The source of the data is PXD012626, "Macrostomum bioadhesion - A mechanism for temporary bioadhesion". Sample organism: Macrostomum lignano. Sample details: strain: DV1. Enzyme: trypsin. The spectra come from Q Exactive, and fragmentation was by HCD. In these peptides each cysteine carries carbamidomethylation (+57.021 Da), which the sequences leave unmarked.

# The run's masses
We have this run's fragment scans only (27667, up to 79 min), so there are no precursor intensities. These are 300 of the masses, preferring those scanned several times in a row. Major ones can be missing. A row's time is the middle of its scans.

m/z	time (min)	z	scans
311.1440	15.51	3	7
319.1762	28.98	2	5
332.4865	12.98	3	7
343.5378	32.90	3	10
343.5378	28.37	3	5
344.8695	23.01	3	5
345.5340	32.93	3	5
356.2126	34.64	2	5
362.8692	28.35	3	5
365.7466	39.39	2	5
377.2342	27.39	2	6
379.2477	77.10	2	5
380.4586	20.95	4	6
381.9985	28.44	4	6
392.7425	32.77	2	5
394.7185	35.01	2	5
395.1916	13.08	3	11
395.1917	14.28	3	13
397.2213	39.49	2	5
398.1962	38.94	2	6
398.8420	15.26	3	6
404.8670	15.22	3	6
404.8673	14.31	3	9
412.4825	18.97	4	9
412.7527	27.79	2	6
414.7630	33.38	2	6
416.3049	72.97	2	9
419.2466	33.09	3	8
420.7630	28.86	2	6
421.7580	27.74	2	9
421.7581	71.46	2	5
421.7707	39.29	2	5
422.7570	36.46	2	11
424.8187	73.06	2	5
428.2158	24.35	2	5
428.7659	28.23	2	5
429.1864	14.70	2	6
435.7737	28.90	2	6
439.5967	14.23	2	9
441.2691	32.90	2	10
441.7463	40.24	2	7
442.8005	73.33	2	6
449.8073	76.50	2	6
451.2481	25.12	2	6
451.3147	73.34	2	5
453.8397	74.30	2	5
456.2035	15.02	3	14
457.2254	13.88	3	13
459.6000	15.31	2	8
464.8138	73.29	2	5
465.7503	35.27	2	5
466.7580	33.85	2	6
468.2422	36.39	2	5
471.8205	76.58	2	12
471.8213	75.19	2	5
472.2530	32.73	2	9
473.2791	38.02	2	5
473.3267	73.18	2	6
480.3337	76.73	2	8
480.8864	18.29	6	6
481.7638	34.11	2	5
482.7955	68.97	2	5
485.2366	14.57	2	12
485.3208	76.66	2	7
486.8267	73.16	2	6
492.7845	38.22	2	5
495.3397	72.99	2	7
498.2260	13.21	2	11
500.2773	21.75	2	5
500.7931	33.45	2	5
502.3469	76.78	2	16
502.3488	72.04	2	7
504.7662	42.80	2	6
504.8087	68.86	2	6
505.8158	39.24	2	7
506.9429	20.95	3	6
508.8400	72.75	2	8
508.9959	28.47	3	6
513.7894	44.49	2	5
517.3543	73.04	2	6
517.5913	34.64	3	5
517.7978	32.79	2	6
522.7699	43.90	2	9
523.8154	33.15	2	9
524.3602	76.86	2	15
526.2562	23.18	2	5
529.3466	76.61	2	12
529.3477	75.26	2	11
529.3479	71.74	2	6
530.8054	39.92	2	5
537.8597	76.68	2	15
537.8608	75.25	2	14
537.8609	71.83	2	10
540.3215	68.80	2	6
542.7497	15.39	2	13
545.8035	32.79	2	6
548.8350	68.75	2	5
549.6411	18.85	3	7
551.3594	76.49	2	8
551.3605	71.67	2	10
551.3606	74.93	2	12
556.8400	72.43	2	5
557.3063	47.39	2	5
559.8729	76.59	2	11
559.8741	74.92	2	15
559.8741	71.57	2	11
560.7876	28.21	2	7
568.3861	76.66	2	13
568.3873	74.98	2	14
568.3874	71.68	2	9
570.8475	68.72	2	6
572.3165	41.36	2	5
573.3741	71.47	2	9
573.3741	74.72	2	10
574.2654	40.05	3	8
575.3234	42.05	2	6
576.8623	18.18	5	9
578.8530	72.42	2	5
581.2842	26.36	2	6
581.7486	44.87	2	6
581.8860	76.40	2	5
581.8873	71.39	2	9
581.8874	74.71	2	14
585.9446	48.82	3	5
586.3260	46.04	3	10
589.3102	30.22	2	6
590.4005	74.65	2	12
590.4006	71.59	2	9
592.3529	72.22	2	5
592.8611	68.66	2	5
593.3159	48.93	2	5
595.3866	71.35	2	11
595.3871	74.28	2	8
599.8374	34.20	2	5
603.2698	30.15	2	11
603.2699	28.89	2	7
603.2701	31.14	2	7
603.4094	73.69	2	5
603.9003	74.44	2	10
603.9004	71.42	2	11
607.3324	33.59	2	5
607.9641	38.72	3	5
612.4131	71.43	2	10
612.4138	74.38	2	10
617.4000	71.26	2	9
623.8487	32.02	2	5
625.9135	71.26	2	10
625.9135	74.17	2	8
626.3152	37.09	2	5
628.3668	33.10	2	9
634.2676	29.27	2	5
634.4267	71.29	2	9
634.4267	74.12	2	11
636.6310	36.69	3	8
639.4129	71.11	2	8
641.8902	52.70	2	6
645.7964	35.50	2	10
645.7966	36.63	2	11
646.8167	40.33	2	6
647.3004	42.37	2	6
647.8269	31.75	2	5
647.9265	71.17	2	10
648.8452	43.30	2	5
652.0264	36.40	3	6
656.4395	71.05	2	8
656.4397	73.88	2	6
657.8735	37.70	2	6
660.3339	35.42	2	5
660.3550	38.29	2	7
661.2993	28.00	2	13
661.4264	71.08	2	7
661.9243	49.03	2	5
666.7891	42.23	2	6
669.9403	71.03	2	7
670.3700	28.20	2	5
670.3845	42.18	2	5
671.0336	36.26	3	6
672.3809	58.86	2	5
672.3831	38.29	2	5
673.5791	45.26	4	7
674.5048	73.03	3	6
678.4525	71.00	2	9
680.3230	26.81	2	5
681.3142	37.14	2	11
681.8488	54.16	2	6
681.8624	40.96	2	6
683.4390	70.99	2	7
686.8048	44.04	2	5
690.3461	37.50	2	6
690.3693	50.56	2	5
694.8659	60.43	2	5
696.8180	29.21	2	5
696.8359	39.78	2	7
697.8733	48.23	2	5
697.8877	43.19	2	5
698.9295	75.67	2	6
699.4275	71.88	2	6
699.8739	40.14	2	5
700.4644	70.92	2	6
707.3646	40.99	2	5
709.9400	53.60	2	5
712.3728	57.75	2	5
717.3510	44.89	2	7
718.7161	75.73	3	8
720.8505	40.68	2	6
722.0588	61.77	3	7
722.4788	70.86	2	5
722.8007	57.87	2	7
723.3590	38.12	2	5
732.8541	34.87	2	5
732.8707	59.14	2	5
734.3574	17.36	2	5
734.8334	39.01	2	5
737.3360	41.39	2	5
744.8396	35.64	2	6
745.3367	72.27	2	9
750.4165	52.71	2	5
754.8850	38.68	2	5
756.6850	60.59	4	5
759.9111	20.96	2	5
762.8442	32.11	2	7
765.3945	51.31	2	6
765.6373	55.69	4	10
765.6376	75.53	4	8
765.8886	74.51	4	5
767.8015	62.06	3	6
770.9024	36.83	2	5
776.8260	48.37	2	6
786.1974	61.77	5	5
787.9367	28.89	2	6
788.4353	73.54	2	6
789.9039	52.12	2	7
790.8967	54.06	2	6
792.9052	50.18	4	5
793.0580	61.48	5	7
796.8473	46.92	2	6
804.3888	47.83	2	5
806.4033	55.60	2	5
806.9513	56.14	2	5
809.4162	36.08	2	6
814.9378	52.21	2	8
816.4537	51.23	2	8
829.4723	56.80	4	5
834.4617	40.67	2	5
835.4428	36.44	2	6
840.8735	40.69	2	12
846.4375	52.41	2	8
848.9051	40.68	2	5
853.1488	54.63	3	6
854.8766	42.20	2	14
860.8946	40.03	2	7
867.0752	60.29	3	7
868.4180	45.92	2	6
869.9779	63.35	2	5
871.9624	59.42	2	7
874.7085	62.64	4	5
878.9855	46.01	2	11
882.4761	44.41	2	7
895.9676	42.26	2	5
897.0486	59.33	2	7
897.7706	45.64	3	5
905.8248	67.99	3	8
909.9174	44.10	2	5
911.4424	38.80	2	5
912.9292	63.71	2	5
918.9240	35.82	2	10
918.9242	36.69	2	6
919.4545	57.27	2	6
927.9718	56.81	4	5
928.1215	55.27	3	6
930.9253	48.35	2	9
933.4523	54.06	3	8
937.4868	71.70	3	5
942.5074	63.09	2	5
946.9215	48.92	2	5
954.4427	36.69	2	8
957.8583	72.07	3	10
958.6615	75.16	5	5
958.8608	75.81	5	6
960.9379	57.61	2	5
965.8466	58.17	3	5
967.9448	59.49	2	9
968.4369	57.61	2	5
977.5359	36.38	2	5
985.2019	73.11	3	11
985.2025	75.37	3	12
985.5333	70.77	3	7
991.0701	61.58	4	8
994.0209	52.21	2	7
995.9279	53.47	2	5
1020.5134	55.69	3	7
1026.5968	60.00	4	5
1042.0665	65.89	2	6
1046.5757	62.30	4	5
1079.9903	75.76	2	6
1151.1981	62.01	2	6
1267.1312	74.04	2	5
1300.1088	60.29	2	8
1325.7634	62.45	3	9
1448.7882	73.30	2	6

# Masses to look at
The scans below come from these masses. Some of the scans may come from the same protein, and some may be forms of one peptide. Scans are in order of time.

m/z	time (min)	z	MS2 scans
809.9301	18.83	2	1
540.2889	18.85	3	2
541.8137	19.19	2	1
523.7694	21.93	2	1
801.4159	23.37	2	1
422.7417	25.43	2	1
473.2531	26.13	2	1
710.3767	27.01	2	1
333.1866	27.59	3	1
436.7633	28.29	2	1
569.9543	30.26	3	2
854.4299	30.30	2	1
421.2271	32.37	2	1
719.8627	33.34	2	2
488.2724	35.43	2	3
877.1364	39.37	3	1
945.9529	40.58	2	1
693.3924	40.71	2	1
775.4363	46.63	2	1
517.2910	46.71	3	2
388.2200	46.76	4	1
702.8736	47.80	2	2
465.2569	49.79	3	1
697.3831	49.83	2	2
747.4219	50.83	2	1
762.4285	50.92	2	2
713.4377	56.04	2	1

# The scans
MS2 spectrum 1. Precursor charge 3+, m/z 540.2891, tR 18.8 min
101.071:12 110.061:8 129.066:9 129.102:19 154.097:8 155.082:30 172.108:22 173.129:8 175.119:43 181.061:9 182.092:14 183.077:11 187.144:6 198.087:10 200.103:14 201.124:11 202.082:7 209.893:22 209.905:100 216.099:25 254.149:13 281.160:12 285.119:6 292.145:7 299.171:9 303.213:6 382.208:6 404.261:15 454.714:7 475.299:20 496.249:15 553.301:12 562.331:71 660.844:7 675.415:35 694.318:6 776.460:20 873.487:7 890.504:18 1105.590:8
Plausible peptides:
1. QAVTNSQNTLSATKR | confident
From: Heat shock 70 kDa protein cognate 5 (BOX15_Mlig008834g1, A0A267EW96)
Annotated peaks:
  101.071 a1
  172.108 a2
  173.129 int VT-CO
  175.119 y1
  182.092 b2-H2O
  183.077 b2-NH3
  198.087 int TN-H2O
  200.103 b2
  201.124 int VT
  202.082 int NS
  216.099 int TN
  281.160 b3-H2O
  299.171 b3
  303.213 y2
  382.208 b4-H2O
  404.261 y3
  475.299 y4
  496.249 b5-H2O
  553.301 y10²⁺
  562.331 y5
  660.844 y12²⁺
  675.415 y6
  776.460 y7
  873.487 y8-NH3
  890.504 y8
  1105.590 y10

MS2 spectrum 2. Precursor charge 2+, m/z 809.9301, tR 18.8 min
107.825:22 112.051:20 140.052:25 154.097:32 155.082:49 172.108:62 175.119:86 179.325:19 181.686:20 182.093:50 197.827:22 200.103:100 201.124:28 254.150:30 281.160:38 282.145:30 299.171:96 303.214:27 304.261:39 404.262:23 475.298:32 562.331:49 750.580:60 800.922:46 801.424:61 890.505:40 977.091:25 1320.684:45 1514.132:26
Same neutral mass as scan 1, at another charge and at about the same time. The peaks in common include that scan's b2, b3, y1, y2, y3, y4, y5 and y8.
Plausible peptides:
1. QAVTNSQNTLSATKR | confident
From: Heat shock 70 kDa protein cognate 5 (BOX15_Mlig008834g1, A0A267EW96)
Annotated peaks:
  172.108 a2
  175.119 y1
  182.093 b2-H2O
  200.103 b2
  201.124 int VT
  281.160 b3-H2O
  282.145 b3-NH3
  299.171 b3
  303.214 y2
  404.262 y3
  475.298 y4
  562.331 y5
  800.922 p-H2O²⁺
  801.424 p-H2O²⁺ 13C
  890.505 y8
  1320.684 y12

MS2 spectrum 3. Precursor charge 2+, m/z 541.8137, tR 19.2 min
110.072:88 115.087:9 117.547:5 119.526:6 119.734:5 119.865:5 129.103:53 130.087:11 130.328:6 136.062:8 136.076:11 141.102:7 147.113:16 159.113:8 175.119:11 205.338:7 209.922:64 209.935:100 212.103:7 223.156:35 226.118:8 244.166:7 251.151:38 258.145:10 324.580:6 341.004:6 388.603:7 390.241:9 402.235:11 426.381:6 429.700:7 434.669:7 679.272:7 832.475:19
Plausible peptides: unidentified

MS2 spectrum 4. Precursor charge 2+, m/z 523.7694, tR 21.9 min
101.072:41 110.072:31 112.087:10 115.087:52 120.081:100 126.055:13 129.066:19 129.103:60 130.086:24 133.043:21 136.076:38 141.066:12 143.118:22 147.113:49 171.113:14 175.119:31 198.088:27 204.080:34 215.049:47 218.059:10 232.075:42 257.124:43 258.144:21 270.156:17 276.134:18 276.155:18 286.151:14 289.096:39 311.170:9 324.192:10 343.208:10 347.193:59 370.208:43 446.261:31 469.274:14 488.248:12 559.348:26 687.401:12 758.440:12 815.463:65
Plausible peptides:
1. ACGAQLVAEK | confident
From: glycine--tRNA ligase (BOX15_Mlig022038g1, A0A267GX22)
Annotated peaks:
  101.072 immonium Q
  129.103 y1-H2O
  130.086 y1-NH3
  133.043 immonium C(cam)
  147.113 y1
  204.080 a2
  232.075 b2
  257.124 int GAQ
  258.144 y2-H2O
  276.155 y2
  289.096 b3
  347.193 y3
  370.208 int GAQL
  446.261 y4
  488.248 y9²⁺
  559.348 y5
  687.401 y6
  758.440 y7
  815.463 y8

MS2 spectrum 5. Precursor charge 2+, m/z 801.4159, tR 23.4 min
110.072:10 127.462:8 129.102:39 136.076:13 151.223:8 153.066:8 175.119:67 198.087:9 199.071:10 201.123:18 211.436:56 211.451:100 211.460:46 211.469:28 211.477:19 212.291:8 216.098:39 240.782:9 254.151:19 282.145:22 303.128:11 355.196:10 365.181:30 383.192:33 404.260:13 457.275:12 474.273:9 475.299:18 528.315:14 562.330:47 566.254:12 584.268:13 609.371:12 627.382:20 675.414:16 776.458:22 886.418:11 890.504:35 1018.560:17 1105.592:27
Relative to scan 1, the neutral mass is about 17.03 Da lighter. Recurring here: that scan's y1, y3, y4, y5, y6, y7, y8 and y10. Shifted by that mass: scan 1's b3 to 282.145.
Plausible peptides:
1. (pyro)-QAVTNSQNTLSATKR | confident
From: Heat shock 70 kDa protein cognate 5 (BOX15_Mlig008834g1, A0A267EW96)
Annotated peaks:
  175.119 y1
  198.087 int TN-H2O
  201.123 int VT
  216.098 int TN
  254.151 a3
  282.145 b3
  303.128 int TNS
  355.196 a4
  365.181 b4-H2O
  383.192 b4
  404.260 y3
  475.299 y4
  562.330 y5
  566.254 b6-H2O
  584.268 b6
  675.414 y6
  776.458 y7
  890.504 y8
  1018.560 y9
  1105.592 y10

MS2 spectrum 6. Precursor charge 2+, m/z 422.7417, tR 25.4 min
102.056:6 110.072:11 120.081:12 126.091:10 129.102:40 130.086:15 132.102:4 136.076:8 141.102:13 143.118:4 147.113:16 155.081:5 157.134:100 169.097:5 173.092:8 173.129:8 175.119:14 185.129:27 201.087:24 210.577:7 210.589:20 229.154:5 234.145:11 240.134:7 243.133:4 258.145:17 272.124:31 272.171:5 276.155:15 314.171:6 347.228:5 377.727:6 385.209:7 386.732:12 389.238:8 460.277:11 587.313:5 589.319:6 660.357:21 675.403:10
Plausible peptides:
1. ALAEALEK | confident
From: Uncharacterized protein (BOX15_Mlig010225g2, A0A267F3Z1)
Annotated peaks:
  102.056 immonium E
  129.102 y1-H2O
  130.086 y1-NH3
  147.113 y1
  157.134 a2
  173.092 int AE-CO
  185.129 b2
  201.087 int AE
  243.133 int LE
  258.145 y2-H2O
  272.124 int AEA
  276.155 y2
  314.171 int LAE
  385.209 b4
  389.238 y3
  460.277 y4
  589.319 y5
  660.357 y6

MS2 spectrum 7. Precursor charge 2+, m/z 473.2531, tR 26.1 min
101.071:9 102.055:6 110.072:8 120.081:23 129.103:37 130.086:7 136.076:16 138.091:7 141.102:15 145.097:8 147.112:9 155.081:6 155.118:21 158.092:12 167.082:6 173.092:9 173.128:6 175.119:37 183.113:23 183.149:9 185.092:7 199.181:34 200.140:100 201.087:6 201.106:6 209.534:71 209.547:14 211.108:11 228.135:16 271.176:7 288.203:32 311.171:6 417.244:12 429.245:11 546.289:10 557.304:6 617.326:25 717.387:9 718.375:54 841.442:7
Plausible peptides:
1. NLTAEELR | confident
From: Uncharacterized protein (BOX15_Mlig010225g2, A0A267F3Z1)
Annotated peaks:
  102.055 immonium E
  145.097 int TA-CO
  155.081 int TA-H2O
  158.092 y1-NH3
  173.092 int TA
  175.119 y1
  200.140 a2
  201.087 int AE
  211.108 b2-NH3
  228.135 b2
  271.176 y2-NH3
  288.203 y2
  311.171 b3-H2O
  417.244 y3
  546.289 y4
  617.326 y5
  718.375 y6

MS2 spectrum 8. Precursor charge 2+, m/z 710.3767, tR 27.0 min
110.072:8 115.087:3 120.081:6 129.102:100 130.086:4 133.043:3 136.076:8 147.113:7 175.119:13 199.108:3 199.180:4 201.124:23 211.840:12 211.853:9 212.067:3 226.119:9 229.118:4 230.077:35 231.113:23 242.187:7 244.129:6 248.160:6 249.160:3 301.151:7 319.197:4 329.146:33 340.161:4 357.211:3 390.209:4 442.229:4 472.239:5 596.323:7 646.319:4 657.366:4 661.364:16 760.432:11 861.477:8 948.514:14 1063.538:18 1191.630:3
Plausible peptides:
1. DIKDSTVGTLSQR | confident
From: MPN domain-containing protein (BOX15_Mlig014975g3, A0A267FRP6)
Annotated peaks:
  175.119 y1
  201.124 a2
  229.118 b2
  357.211 b3
  390.209 y3
  472.239 b4
  596.323 y11²⁺
  661.364 y6
  760.432 y7
  861.477 y8
  948.514 y9
  1063.538 y10
  1191.630 y11

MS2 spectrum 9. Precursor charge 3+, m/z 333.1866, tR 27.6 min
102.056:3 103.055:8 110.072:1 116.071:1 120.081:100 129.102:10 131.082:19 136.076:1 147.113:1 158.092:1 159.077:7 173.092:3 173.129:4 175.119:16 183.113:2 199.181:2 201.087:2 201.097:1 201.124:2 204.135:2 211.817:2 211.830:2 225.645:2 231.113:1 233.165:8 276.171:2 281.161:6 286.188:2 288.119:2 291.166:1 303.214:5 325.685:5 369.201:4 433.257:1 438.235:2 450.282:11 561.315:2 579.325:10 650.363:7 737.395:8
Plausible peptides:
1. FLSAEFKR | confident
From: Heat shock 70 kDa protein cognate 5 (BOX15_Mlig008834g1, A0A267EW96)
Annotated peaks:
  102.056 immonium E
  120.081 immonium F
  131.082 int SA-CO
  158.092 y1-NH3
  159.077 int SA
  173.092 int AE-CO
  173.129 int LS-CO
  175.119 y1
  183.113 int LS-H2O
  201.087 int AE
  201.124 int LS
  225.645 y3²⁺
  233.165 a2
  276.171 int FK
  281.161 y4-H2O²⁺
  286.188 y2-NH3
  288.119 int SAE
  303.214 y2
  325.685 y5²⁺
  369.201 y6²⁺
  433.257 y3-NH3
  450.282 y3
  561.315 y4-H2O
  579.325 y4
  650.363 y5
  737.395 y6

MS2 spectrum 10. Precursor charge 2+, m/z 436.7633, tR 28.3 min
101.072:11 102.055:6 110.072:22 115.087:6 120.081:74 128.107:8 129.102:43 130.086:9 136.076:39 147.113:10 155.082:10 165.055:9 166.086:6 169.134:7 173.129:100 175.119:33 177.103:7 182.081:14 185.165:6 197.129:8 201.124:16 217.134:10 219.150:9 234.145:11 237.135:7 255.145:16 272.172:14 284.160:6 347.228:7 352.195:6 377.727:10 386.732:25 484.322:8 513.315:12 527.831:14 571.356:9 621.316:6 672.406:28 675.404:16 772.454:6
Plausible peptides:
1. TVTSLVPR | confident
From: PX domain-containing protein (BOX15_Mlig003888g1, A0A267EHE2)
Annotated peaks:
  173.129 a2
  175.119 y1
  201.124 b2
  255.145 y2-NH3
  272.172 y2
  284.160 b3-H2O
  377.727 y7-NH3²⁺
  484.322 y4
  571.356 y5
  672.406 y6

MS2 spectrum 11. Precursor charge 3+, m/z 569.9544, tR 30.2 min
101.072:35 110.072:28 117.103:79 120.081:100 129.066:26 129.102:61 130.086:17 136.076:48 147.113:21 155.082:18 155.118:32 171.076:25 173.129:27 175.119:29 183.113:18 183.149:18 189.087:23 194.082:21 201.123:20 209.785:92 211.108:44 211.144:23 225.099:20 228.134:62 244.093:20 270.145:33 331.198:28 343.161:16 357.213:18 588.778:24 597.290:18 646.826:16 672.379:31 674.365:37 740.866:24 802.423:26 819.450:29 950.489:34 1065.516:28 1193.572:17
Plausible peptides:
1. VQSTVQDMFGRQPSK | confident
From: Heat shock 70 kDa protein cognate 5 (BOX15_Mlig008834g1, A0A267EW96)
Annotated peaks:
  101.072 immonium Q
  120.081 immonium F
  129.102 y1-H2O
  130.086 y1-NH3
  147.113 y1
  171.076 int ST-H2O
  173.129 int TV-CO
  183.113 int TV-H2O
  189.087 int ST
  201.123 int TV
  211.108 b2-NH3
  228.134 b2
  244.093 int QD
  331.198 y3
  343.161 int VQD
  588.778 y10-NH3²⁺
  597.290 y10²⁺
  646.826 y11²⁺
  672.379 y6
  740.866 y13²⁺
  802.423 y7-NH3
  819.450 y7
  950.489 y8
  1065.516 y9
  1193.572 y10

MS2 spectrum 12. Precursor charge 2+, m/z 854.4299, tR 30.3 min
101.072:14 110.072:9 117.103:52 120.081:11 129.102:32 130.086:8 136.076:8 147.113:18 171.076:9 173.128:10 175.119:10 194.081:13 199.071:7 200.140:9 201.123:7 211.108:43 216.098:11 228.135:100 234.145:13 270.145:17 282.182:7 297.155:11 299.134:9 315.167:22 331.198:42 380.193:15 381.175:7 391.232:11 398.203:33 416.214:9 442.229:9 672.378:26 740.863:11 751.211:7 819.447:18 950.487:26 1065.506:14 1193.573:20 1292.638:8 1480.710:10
Same neutral mass as scan 11, in a different charge state and at about the same time. The peaks in common include scan 11's y1, y3, y6, y7, y8, y9, y10 and y13²⁺.
Plausible peptides:
1. VQSTVQDMFGRQPSK | confident
From: Heat shock 70 kDa protein cognate 5 (BOX15_Mlig008834g1, A0A267EW96)
Annotated peaks:
  101.072 immonium Q
  120.081 immonium F
  129.102 y1-H2O
  130.086 y1-NH3
  147.113 y1
  173.128 int TV-CO
  200.140 a2
  201.123 int TV
  211.108 b2-NH3
  216.098 int QS
  228.135 b2
  234.145 y2
  297.155 b3-H2O
  315.167 b3
  331.198 y3
  398.203 b4-H2O
  416.214 b4
  442.229 y4-NH3
  672.378 y6
  740.863 y13²⁺
  819.447 y7
  950.487 y8
  1065.506 y9
  1193.573 y10
  1292.638 y11
  1480.710 y13

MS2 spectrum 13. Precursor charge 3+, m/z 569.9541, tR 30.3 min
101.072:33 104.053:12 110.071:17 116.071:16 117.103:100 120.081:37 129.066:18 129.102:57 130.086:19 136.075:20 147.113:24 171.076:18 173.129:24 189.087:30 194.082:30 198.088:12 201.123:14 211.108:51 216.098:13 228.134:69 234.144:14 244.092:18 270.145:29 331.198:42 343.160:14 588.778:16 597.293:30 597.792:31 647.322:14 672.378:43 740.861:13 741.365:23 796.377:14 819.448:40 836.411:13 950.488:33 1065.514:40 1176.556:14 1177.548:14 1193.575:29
Same precursor as scan 11 and at about the same time. Recurring here: scan 11's y3, y6, y7, y8, y9, y10, y10²⁺ and y13²⁺.
Plausible peptides:
1. VQSTVQDMFGRQPSK | confident
From: Heat shock 70 kDa protein cognate 5 (BOX15_Mlig008834g1, A0A267EW96)
Annotated peaks:
  101.072 immonium Q
  104.053 immonium M
  120.081 immonium F
  129.102 y1-H2O
  130.086 y1-NH3
  147.113 y1
  171.076 int ST-H2O
  173.129 int TV-CO
  189.087 int ST
  198.088 int QS-H2O
  201.123 int TV
  211.108 b2-NH3
  216.098 int QS
  228.134 b2
  234.144 y2
  244.092 int QD
  331.198 y3
  343.160 int VQD
  588.778 y10-NH3²⁺
  597.293 y10²⁺
  597.792 y10²⁺ 13C
  672.378 y6
  740.861 y13²⁺
  741.365 y13²⁺ 13C
  796.377 y14-NH3²⁺
  819.448 y7
  950.488 y8
  1065.514 y9
  1176.556 y10-NH3
  1193.575 y10

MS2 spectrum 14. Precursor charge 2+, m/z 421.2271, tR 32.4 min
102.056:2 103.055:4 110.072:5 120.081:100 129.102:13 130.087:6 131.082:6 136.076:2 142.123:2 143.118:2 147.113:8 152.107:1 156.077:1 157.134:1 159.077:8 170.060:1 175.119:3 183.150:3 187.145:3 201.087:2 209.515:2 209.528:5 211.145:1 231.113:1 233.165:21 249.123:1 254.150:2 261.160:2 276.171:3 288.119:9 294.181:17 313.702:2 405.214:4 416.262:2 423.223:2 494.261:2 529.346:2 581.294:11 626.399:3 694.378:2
Against scan 9, the neutral mass is about 156.10 Da lighter. Shifted by that mass: scan 9's y2 to 147.113 (y1 here), y3 to 294.181 (y2 here), y4 to 423.223 (y3 here), y5 to 494.261 (y4 here), y6 to 581.294 (y5 here).
Plausible peptides:
1. FLSAEFK | confident
From: Heat shock 70 kDa protein cognate 5 (BOX15_Mlig008834g1, A0A267EW96)
Annotated peaks:
  102.056 immonium E
  120.081 immonium F
  129.102 y1-H2O
  130.087 y1-NH3
  131.082 int SA-CO
  147.113 y1
  159.077 int SA
  201.087 int AE
  233.165 a2
  261.160 b2
  276.171 y2-H2O
  288.119 int SAE
  294.181 y2
  405.214 y3-H2O
  423.223 y3
  494.261 y4
  581.294 y5
  694.378 y6

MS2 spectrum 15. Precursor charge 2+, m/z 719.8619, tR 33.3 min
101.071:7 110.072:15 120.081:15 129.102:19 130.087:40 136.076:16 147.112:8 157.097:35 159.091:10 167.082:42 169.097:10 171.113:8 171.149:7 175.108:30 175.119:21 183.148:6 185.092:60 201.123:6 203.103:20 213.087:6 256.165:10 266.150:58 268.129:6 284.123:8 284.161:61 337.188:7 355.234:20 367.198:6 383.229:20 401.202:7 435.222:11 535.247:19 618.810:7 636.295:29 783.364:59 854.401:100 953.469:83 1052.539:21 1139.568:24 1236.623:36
Plausible peptides:
1. TTPSVVAFTSSGER | confident
From: Heat shock 70 kDa protein cognate 5 (BOX15_Mlig008834g1, A0A267EW96)
Annotated peaks:
  120.081 immonium F
  171.113 int VA
  175.108 a2
  175.119 y1
  185.092 b2-H2O
  203.103 b2
  266.150 int PSV-H2O
  284.161 int PSV
  383.229 int PSVV
  535.247 y5
  618.810 y12²⁺
  636.295 y6
  783.364 y7
  854.401 y8
  953.469 y9
  1052.539 y10
  1139.568 y11
  1236.623 y12

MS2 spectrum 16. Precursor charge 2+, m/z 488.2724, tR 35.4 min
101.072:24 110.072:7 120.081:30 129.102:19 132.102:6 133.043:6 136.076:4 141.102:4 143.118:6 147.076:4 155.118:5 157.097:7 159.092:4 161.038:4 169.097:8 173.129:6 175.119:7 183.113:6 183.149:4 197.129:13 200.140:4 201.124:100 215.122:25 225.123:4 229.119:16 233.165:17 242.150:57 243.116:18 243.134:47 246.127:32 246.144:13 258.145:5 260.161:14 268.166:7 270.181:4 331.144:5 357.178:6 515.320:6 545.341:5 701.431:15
Plausible peptides:
1. CIGVLLGSR selected as M+1 | possible
From: MPN domain-containing protein (BOX15_Mlig014975g3, A0A267FRP6), if the peptide is right
Annotated peaks:
  133.043 a1
  175.119 y1
  246.127 a2
  331.144 b3
  545.341 y5
  701.431 y7

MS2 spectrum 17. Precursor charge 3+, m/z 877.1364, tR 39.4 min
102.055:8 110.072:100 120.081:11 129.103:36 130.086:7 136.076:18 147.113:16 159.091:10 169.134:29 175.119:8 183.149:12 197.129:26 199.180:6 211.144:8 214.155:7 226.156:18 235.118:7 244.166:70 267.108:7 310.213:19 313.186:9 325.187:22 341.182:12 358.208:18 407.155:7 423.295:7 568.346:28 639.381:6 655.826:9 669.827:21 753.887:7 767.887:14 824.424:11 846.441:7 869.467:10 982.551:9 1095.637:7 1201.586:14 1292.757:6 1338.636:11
Plausible peptides:
1. QQEVPVQCAVAGAPISAPILNLEPK | possible
From: Uncharacterized protein (BOX15_Mlig007236g1, A0A267GM20), if the peptide is right
Annotated peaks:
  102.055 immonium E
  129.103 y1-H2O
  130.086 y1-NH3
  147.113 y1
  226.156 y2-H2O
  244.166 y2
  1338.636 b13

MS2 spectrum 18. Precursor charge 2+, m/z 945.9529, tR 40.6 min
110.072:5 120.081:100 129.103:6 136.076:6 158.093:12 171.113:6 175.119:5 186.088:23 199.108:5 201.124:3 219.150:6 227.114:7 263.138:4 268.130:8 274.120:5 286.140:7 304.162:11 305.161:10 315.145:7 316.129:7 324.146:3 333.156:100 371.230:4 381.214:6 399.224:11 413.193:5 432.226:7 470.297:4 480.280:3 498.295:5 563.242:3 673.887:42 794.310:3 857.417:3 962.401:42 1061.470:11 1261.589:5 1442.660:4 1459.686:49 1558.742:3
Plausible peptides:
1. NAFVPTSIVPAACSGDRE | confident
From: a variant or close relative of Calponin-homology (CH) domain-containing protein (A0A1I8IVP6)
Annotated peaks:
  120.081 immonium F
  158.093 a2
  171.113 int PT-CO
  186.088 b2
  199.108 int PT
  201.124 int SI
  268.130 int PTS-H2O
  286.140 int PTS
  304.162 y2
  305.161 a3
  315.145 b3-H2O
  316.129 b3-NH3
  333.156 b3
  399.224 int PTSI
  432.226 b4
  498.295 int PTSIV
  563.242 y5
  794.310 y7
  962.401 y9
  1061.470 y10
  1261.589 y12
  1442.660 y14-NH3
  1459.686 y14
  1558.742 y15

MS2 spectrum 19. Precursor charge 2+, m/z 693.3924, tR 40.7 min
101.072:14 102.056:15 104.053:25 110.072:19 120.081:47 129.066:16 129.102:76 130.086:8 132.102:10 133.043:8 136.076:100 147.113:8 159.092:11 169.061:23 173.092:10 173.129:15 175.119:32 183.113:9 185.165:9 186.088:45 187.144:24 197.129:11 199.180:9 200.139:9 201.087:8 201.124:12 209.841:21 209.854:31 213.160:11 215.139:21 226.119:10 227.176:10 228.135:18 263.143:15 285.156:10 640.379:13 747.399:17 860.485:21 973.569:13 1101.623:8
Plausible peptides:
1. GQVQLLTQTLER | confident
From: PX domain-containing protein (BOX15_Mlig003888g1, A0A267EHE2)
Annotated peaks:
  101.072 immonium Q
  102.056 immonium E
  169.061 b2-NH3
  175.119 y1
  186.088 b2
  285.156 b3
  747.399 y6
  860.485 y7
  973.569 y8
  1101.623 y9

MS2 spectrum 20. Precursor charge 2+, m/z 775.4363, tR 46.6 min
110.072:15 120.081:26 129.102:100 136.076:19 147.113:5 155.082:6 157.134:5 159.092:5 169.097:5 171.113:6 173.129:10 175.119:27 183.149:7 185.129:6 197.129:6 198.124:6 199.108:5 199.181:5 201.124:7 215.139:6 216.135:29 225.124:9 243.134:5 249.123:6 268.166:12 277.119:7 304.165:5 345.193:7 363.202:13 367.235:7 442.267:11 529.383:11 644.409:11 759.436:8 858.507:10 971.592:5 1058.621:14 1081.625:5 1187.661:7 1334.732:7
Plausible peptides:
1. SKFESLVDDLIKR | confident
From: Heat shock 70 kDa protein cognate 5 (BOX15_Mlig008834g1, A0A267EW96)
Annotated peaks:
  120.081 immonium F
  173.129 int SL-CO
  175.119 y1
  198.124 b2-H2O
  199.108 b2-NH3
  201.124 int SL
  216.135 b2
  249.123 int FE-CO
  277.119 int FE
  345.193 b3-H2O
  363.202 b3
  529.383 y4
  644.409 y5
  759.436 y6
  858.507 y7
  971.592 y8
  1058.621 y9
  1187.661 y10
  1334.732 y11

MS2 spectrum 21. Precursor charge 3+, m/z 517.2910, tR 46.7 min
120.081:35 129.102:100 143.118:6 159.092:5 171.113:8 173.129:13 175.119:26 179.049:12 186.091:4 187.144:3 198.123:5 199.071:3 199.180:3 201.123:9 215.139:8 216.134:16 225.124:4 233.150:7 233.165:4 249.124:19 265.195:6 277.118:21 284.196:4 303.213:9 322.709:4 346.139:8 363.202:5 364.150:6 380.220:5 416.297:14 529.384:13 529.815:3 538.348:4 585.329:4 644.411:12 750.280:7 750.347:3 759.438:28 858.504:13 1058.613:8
The same neutral mass as scan 20, at another charge and at about the same time. Recurring here: scan 20's b2, b3, y1, y4, y5, y6, y7 and y9.
Plausible peptides:
1. SKFESLVDDLIKR | confident
From: Heat shock 70 kDa protein cognate 5 (BOX15_Mlig008834g1, A0A267EW96)
Annotated peaks:
  120.081 immonium F
  173.129 int SL-CO
  175.119 y1
  198.123 b2-H2O
  201.123 int SL
  216.134 b2
  249.124 int FE-CO
  265.195 y4²⁺
  277.118 int FE
  303.213 y2
  322.709 y5²⁺
  346.139 int FES-H2O
  363.202 b3
  364.150 int FES
  380.220 y6²⁺
  416.297 y3
  529.384 y4
  529.815 y9²⁺
  585.329 y10-H2O²⁺
  644.411 y5
  759.438 y6
  858.504 y7
  1058.613 y9

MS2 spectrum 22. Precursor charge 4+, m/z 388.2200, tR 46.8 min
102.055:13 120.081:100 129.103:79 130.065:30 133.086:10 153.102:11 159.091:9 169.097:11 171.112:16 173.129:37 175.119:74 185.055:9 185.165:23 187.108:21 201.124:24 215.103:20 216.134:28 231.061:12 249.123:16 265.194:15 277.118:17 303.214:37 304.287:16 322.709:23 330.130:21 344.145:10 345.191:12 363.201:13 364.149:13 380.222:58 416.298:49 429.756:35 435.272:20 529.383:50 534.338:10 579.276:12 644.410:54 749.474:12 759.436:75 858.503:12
Same neutral mass as scan 21, at another charge and at about the same time. Shared peaks include that scan's y3, y4, y4²⁺, y5, y5²⁺, y6, y6²⁺ and y7.
Plausible peptides:
1. SKFESLVDDLIKR | confident
From: Heat shock 70 kDa protein cognate 5 (BOX15_Mlig008834g1, A0A267EW96)
Annotated peaks:
  102.055 immonium E
  120.081 immonium F
  173.129 int SL-CO
  175.119 y1
  187.108 int VD-CO
  201.124 int SL
  215.103 int VD
  216.134 b2
  231.061 int DD
  249.123 int FE-CO
  265.194 y4²⁺
  277.118 int FE
  303.214 y2
  322.709 y5²⁺
  330.130 int VDD
  344.145 int DDL
  345.191 b3-H2O
  363.201 b3
  364.149 int FES
  380.222 y6²⁺
  416.298 y3
  429.756 y7²⁺
  529.383 y4
  579.276 b5
  644.410 y5
  759.436 y6
  858.503 y7

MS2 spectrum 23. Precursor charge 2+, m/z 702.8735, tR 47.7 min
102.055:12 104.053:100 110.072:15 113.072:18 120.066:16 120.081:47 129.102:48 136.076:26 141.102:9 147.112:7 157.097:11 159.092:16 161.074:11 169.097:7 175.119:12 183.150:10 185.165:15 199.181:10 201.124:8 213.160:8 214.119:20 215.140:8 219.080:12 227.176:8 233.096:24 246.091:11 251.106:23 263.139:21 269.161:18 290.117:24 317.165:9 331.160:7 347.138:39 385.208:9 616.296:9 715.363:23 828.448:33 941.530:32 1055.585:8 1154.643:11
Plausible peptides:
1. KSDIGDVLLVGGMT | confident
From: Heat shock 70 kDa protein cognate 5 (BOX15_Mlig008834g1, A0A267EW96)
Annotated peaks:
  102.055 y1-H2O
  104.053 immonium M
  120.066 y1
  129.102 int VG-CO
  157.097 int VG
  185.165 int VL-CO
  199.181 int LL-CO
  213.160 int VL
  214.119 int VGG
  227.176 int LL
  233.096 y2-H2O
  246.091 int GGM
  251.106 y2
  290.117 y3-H2O
  331.160 b3
  347.138 y4-H2O
  385.208 int IGDV
  616.296 b6
  715.363 b7
  828.448 b8
  941.530 b9
  1154.643 b12

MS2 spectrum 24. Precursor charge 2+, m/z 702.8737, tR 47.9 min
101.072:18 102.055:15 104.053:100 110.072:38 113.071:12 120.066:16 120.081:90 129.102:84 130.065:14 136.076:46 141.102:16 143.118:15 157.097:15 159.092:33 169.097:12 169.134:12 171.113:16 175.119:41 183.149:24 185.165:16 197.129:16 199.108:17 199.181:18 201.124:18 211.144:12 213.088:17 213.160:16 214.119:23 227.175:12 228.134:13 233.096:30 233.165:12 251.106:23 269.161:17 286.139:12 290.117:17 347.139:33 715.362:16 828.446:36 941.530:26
The same precursor as scan 23 and at about the same time. Shared peaks include scan 23's b7, b8, b9, y1 and y2.
Plausible peptides:
1. KSDIGDVLLVGGMT | probable
From: Heat shock 70 kDa protein cognate 5 (BOX15_Mlig008834g1, A0A267EW96)
Annotated peaks:
  102.055 y1-H2O
  104.053 immonium M
  120.066 y1
  199.108 b2-NH3
  214.119 int VGG
  233.096 y2-H2O
  251.106 y2
  286.139 int DIG
  290.117 y3-H2O
  347.139 y4-H2O
  715.362 b7
  828.446 b8
  941.530 b9

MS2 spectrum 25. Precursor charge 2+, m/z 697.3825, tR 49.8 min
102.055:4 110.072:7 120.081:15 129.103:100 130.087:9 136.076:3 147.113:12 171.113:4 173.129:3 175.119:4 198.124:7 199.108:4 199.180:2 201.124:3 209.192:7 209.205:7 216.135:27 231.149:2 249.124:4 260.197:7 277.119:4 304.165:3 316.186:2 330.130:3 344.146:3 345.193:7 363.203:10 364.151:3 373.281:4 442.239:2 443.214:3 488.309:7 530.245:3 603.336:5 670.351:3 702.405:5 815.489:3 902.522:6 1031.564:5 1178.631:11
Relative to scan 22, this peptide measures about 156.10 Da lighter. Shared peaks include scan 22's b2 and b3. Moved by the same mass: scan 22's y2 to 147.113 (y1 here), y3 to 260.197 (y2 here), y4 to 373.281 (y3 here), y5 to 488.309 (y4 here), y6 to 603.336 (y5 here).
Plausible peptides:
1. SKFESLVDDLIK | confident
From: Heat shock 70 kDa protein cognate 5 (BOX15_Mlig008834g1, A0A267EW96)
Annotated peaks:
  102.055 immonium E
  120.081 immonium F
  129.103 y1-H2O
  130.087 y1-NH3
  147.113 y1
  173.129 int SL-CO
  198.124 b2-H2O
  199.108 b2-NH3
  201.124 int SL
  216.135 b2
  249.124 int FE-CO
  260.197 y2
  277.119 int FE
  330.130 int VDD
  344.146 int DDL
  345.193 b3-H2O
  363.203 b3
  364.151 int FES
  373.281 y3
  443.214 int LVDD
  488.309 y4
  603.336 y5
  702.405 y6
  815.489 y7
  902.522 y8
  1031.564 y9
  1178.631 y10

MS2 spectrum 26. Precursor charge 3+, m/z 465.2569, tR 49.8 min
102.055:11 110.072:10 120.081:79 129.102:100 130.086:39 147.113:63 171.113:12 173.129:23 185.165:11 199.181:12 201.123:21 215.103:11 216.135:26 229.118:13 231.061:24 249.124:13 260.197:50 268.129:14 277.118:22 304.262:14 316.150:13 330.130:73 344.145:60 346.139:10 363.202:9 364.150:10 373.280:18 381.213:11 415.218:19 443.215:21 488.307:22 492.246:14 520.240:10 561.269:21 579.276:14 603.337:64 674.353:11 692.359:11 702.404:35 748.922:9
Same neutral mass as scan 25, in a different charge state and at about the same time. Shared peaks include scan 25's b2, b3, y1, y2, y3, y4, y5 and y6.
Plausible peptides:
1. SKFESLVDDLIK | confident
From: Heat shock 70 kDa protein cognate 5 (BOX15_Mlig008834g1, A0A267EW96)
Annotated peaks:
  102.055 immonium E
  120.081 immonium F
  129.102 y1-H2O
  130.086 y1-NH3
  147.113 y1
  173.129 int SL-CO
  201.123 int SL
  215.103 int VD
  216.135 b2
  229.118 int DL
  231.061 int DD
  249.124 int FE-CO
  260.197 y2
  277.118 int FE
  330.130 int VDD
  344.145 int DDL
  346.139 int FES-H2O
  363.202 b3
  364.150 int FES
  373.280 y3
  415.218 int SLVD
  443.215 int LVDD
  488.307 y4
  492.246 b4
  561.269 b5-H2O
  579.276 b5
  603.337 y5
  674.353 b6-H2O
  692.359 b6
  702.404 y6

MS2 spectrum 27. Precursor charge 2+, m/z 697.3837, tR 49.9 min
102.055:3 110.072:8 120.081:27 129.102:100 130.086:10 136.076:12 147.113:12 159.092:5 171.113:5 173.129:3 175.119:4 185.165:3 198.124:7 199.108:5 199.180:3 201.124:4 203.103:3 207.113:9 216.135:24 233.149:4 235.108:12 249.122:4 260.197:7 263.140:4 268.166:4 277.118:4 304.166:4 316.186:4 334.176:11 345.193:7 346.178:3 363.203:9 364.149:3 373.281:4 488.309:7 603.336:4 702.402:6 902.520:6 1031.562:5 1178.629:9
The same precursor as scan 25 and at about the same time. The peaks in common include that scan's y2, y3, y4, y5, y6, y8, y9 and y10.
Plausible peptides:
1. SKFESLVDDLIK | confident
From: Heat shock 70 kDa protein cognate 5 (BOX15_Mlig008834g1, A0A267EW96)
Annotated peaks:
  102.055 immonium E
  120.081 immonium F
  129.102 y1-H2O
  130.086 y1-NH3
  147.113 y1
  173.129 int SL-CO
  198.124 b2-H2O
  199.108 b2-NH3
  201.124 int SL
  216.135 b2
  249.122 int FE-CO
  260.197 y2
  277.118 int FE
  345.193 b3-H2O
  346.178 b3-NH3
  363.203 b3
  364.149 int FES
  373.281 y3
  488.309 y4
  603.336 y5
  702.402 y6
  902.520 y8
  1031.562 y9
  1178.629 y10

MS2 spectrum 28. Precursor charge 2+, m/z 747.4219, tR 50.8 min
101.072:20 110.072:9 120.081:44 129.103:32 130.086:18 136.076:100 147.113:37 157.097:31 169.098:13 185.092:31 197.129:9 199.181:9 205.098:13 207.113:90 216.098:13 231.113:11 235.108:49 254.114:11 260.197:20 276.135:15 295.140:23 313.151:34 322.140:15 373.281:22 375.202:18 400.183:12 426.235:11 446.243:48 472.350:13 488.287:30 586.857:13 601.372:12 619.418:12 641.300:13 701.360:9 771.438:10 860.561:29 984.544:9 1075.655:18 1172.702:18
Plausible peptides:
1. AYSPSQIGAFVLIK | confident
From: Heat shock 70 kDa protein cognate 5 (BOX15_Mlig008834g1, A0A267EW96)
Annotated peaks:
  101.072 immonium Q
  120.081 immonium F
  129.103 y1-H2O
  130.086 y1-NH3
  136.076 immonium Y
  147.113 y1
  157.097 int SP-CO
  185.092 int SP
  207.113 a2
  216.098 int SQ
  235.108 b2
  260.197 y2
  276.135 int GAF
  295.140 int PSQ-H2O
  313.151 int PSQ
  322.140 b3
  373.281 y3
  375.202 int GAFV
  400.183 int SPSQ
  426.235 int PSQI
  472.350 y4
  586.857 y11²⁺
  619.418 y5
  860.561 y8
  1075.655 y10
  1172.702 y11

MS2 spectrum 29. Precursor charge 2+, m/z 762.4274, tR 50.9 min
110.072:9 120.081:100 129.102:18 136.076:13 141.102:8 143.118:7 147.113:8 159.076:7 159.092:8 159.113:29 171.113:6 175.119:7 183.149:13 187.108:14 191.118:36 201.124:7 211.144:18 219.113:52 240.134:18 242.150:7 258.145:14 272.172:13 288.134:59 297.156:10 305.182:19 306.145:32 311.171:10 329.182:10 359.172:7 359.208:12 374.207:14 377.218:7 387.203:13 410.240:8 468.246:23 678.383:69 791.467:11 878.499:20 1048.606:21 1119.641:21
Plausible peptides:
1. FASVAGLSLPLYSAK | confident
From: glycine--tRNA ligase (BOX15_Mlig022038g1, A0A267GX22)
Annotated peaks:
  120.081 immonium F
  129.102 y1-H2O
  136.076 immonium Y
  143.118 int VA-CO
  147.113 y1
  159.076 int AS
  159.113 int SV-CO
  171.113 int VA
  183.149 int LP-CO
  187.108 int SV
  191.118 a2
  201.124 y2-NH3
  211.144 int LP
  219.113 b2
  240.134 int ASV-H2O
  242.150 int AGL
  258.145 int ASV
  288.134 b3-H2O
  305.182 y3
  306.145 b3
  329.182 int ASVA
  374.207 int PLY
  387.203 b4-H2O
  468.246 y4
  678.383 y6
  791.467 y7
  878.499 y8
  1048.606 y10
  1119.641 y11

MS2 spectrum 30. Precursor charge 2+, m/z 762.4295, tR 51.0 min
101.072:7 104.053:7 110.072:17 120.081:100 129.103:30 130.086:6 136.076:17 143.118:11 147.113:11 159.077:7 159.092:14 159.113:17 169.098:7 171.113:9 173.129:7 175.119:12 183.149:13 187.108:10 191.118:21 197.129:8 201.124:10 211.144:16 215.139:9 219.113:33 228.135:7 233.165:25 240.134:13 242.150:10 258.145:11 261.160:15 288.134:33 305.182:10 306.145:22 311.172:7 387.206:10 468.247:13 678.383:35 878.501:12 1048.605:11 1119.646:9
Same precursor as scan 29 and at about the same time. Recurring here: that scan's b3, y1, y3, y4, y6, y8, y10 and y11.
Plausible peptides:
1. FASVAGLSLPLYSAK | confident
From: glycine--tRNA ligase (BOX15_Mlig022038g1, A0A267GX22)
Annotated peaks:
  120.081 immonium F
  129.103 y1-H2O
  130.086 y1-NH3
  136.076 immonium Y
  143.118 int VA-CO
  147.113 y1
  159.077 int AS
  159.113 int SV-CO
  169.098 int SV-H2O
  171.113 int VA
  183.149 int LP-CO
  187.108 int SV
  191.118 a2
  201.124 y2-NH3
  211.144 int LP
  219.113 b2
  228.135 int VAG
  240.134 int ASV-H2O
  242.150 int AGL
  258.145 int ASV
  288.134 b3-H2O
  305.182 y3
  306.145 b3
  387.206 b4-H2O
  468.247 y4
  678.383 y6
  878.501 y8
  1048.605 y10
  1119.646 y11

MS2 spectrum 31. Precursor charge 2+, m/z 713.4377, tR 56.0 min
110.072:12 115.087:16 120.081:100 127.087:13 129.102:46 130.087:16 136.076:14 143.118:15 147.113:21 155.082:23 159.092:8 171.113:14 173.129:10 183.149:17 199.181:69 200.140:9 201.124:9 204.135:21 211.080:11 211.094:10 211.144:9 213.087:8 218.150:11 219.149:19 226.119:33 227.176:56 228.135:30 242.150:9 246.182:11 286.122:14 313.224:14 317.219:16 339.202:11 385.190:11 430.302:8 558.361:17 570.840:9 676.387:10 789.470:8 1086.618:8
Plausible peptides:
1. ILINSDLVGAIIGK | likely
2. ILVNSDLIGAIIGK | unlikely
From: RRM domain-containing protein (A0A1I8JFA7), if the peptide is right
Annotated peaks for the leading candidate:
  129.102 y1-H2O
  130.087 y1-NH3
  147.113 y1
  199.181 a2
  204.135 y2
  227.176 b2
  228.135 int VGA
  242.150 int GAI
  317.219 y3
  430.302 y4
  558.361 y6
  1086.618 y11

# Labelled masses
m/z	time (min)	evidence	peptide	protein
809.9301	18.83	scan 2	QAVTNSQNTLSATKR	Heat shock 70 kDa protein cognate 5 (A0A267EW96)
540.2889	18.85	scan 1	QAVTNSQNTLSATKR	Heat shock 70 kDa protein cognate 5 (A0A267EW96)
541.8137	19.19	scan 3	unassigned	-
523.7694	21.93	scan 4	ACGAQLVAEK	glycine--tRNA ligase (A0A267GX22)
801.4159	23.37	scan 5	(pyro)-QAVTNSQNTLSATKR	Heat shock 70 kDa protein cognate 5 (A0A267EW96)
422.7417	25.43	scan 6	ALAEALEK	Uncharacterized protein (A0A267F3Z1)
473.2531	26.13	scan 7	NLTAEELR	Uncharacterized protein (A0A267F3Z1)
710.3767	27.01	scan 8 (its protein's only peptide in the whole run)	DIKDSTVGTLSQR	MPN domain-containing protein (A0A267FRP6) (rests on one peptide)
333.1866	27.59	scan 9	FLSAEFKR	Heat shock 70 kDa protein cognate 5 (A0A267EW96)
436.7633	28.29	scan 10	TVTSLVPR	PX domain-containing protein (A0A267EHE2)
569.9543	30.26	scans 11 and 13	VQSTVQDMFGRQPSK	Heat shock 70 kDa protein cognate 5 (A0A267EW96)
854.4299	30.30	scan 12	VQSTVQDMFGRQPSK	Heat shock 70 kDa protein cognate 5 (A0A267EW96)
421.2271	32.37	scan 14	FLSAEFK	Heat shock 70 kDa protein cognate 5 (A0A267EW96)
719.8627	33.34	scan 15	TTPSVVAFTSSGER	Heat shock 70 kDa protein cognate 5 (A0A267EW96)
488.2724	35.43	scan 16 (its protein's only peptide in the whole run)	CIGVLLGSR selected as M+1 (uncertain)	MPN domain-containing protein (A0A267FRP6), if the peptide is right (rests on one peptide)
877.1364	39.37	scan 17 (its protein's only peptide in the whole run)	QQEVPVQCAVAGAPISAPILNLEPK (uncertain)	Uncharacterized protein (A0A267GM20), if the peptide is right (rests on one peptide)
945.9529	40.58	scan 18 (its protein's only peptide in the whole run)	NAFVPTSIVPAACSGDRE	a variant or close relative of Calponin-homology (CH) domain-containing protein (A0A1I8IVP6) (rests on one peptide)
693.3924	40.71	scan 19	GQVQLLTQTLER	PX domain-containing protein (A0A267EHE2)
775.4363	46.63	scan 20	SKFESLVDDLIKR	Heat shock 70 kDa protein cognate 5 (A0A267EW96)
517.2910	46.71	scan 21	SKFESLVDDLIKR	Heat shock 70 kDa protein cognate 5 (A0A267EW96)
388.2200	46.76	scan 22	SKFESLVDDLIKR	Heat shock 70 kDa protein cognate 5 (A0A267EW96)
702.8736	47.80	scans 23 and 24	KSDIGDVLLVGGMT	Heat shock 70 kDa protein cognate 5 (A0A267EW96)
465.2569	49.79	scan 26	SKFESLVDDLIK	Heat shock 70 kDa protein cognate 5 (A0A267EW96)
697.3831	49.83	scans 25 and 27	SKFESLVDDLIK	Heat shock 70 kDa protein cognate 5 (A0A267EW96)
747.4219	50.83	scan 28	AYSPSQIGAFVLIK	Heat shock 70 kDa protein cognate 5 (A0A267EW96)
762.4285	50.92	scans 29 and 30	FASVAGLSLPLYSAK	glycine--tRNA ligase (A0A267GX22)
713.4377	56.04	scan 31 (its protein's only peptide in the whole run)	ILINSDLVGAIIGK (uncertain)	RRM domain-containing protein (A0A1I8JFA7), if the peptide is right (rests on one peptide)

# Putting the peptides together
- Scans 1, 2, 5, 9, 11, 12, 13, 14, 15, 20, 21, 22, 23, 24, 25, 26, 27 and 28: 9 peptides of Heat shock 70 kDa protein cognate 5 (BOX15_Mlig008834g1, A0A267EW96). These scans cover residues 70-83, 92-106, 144-157, 269-276, 333-345, 361-374 and 379-393 of its 680 residues.
- Scans 4, 29 and 30: 2 peptides of glycine--tRNA ligase (BOX15_Mlig022038g1, A0A267GX22). These scans cover residues 256-270 and 366-375 of its 629 residues.
- Scans 6 and 7: 2 peptides of Uncharacterized protein (BOX15_Mlig010225g2, A0A267F3Z1). These scans cover residues 80-87 and 113-120 of its 259 residues.
- Scans 10 and 19: 2 peptides of PX domain-containing protein (BOX15_Mlig003888g1, A0A267EHE2). These scans cover residues 45-52 and 385-396 of its 400 residues.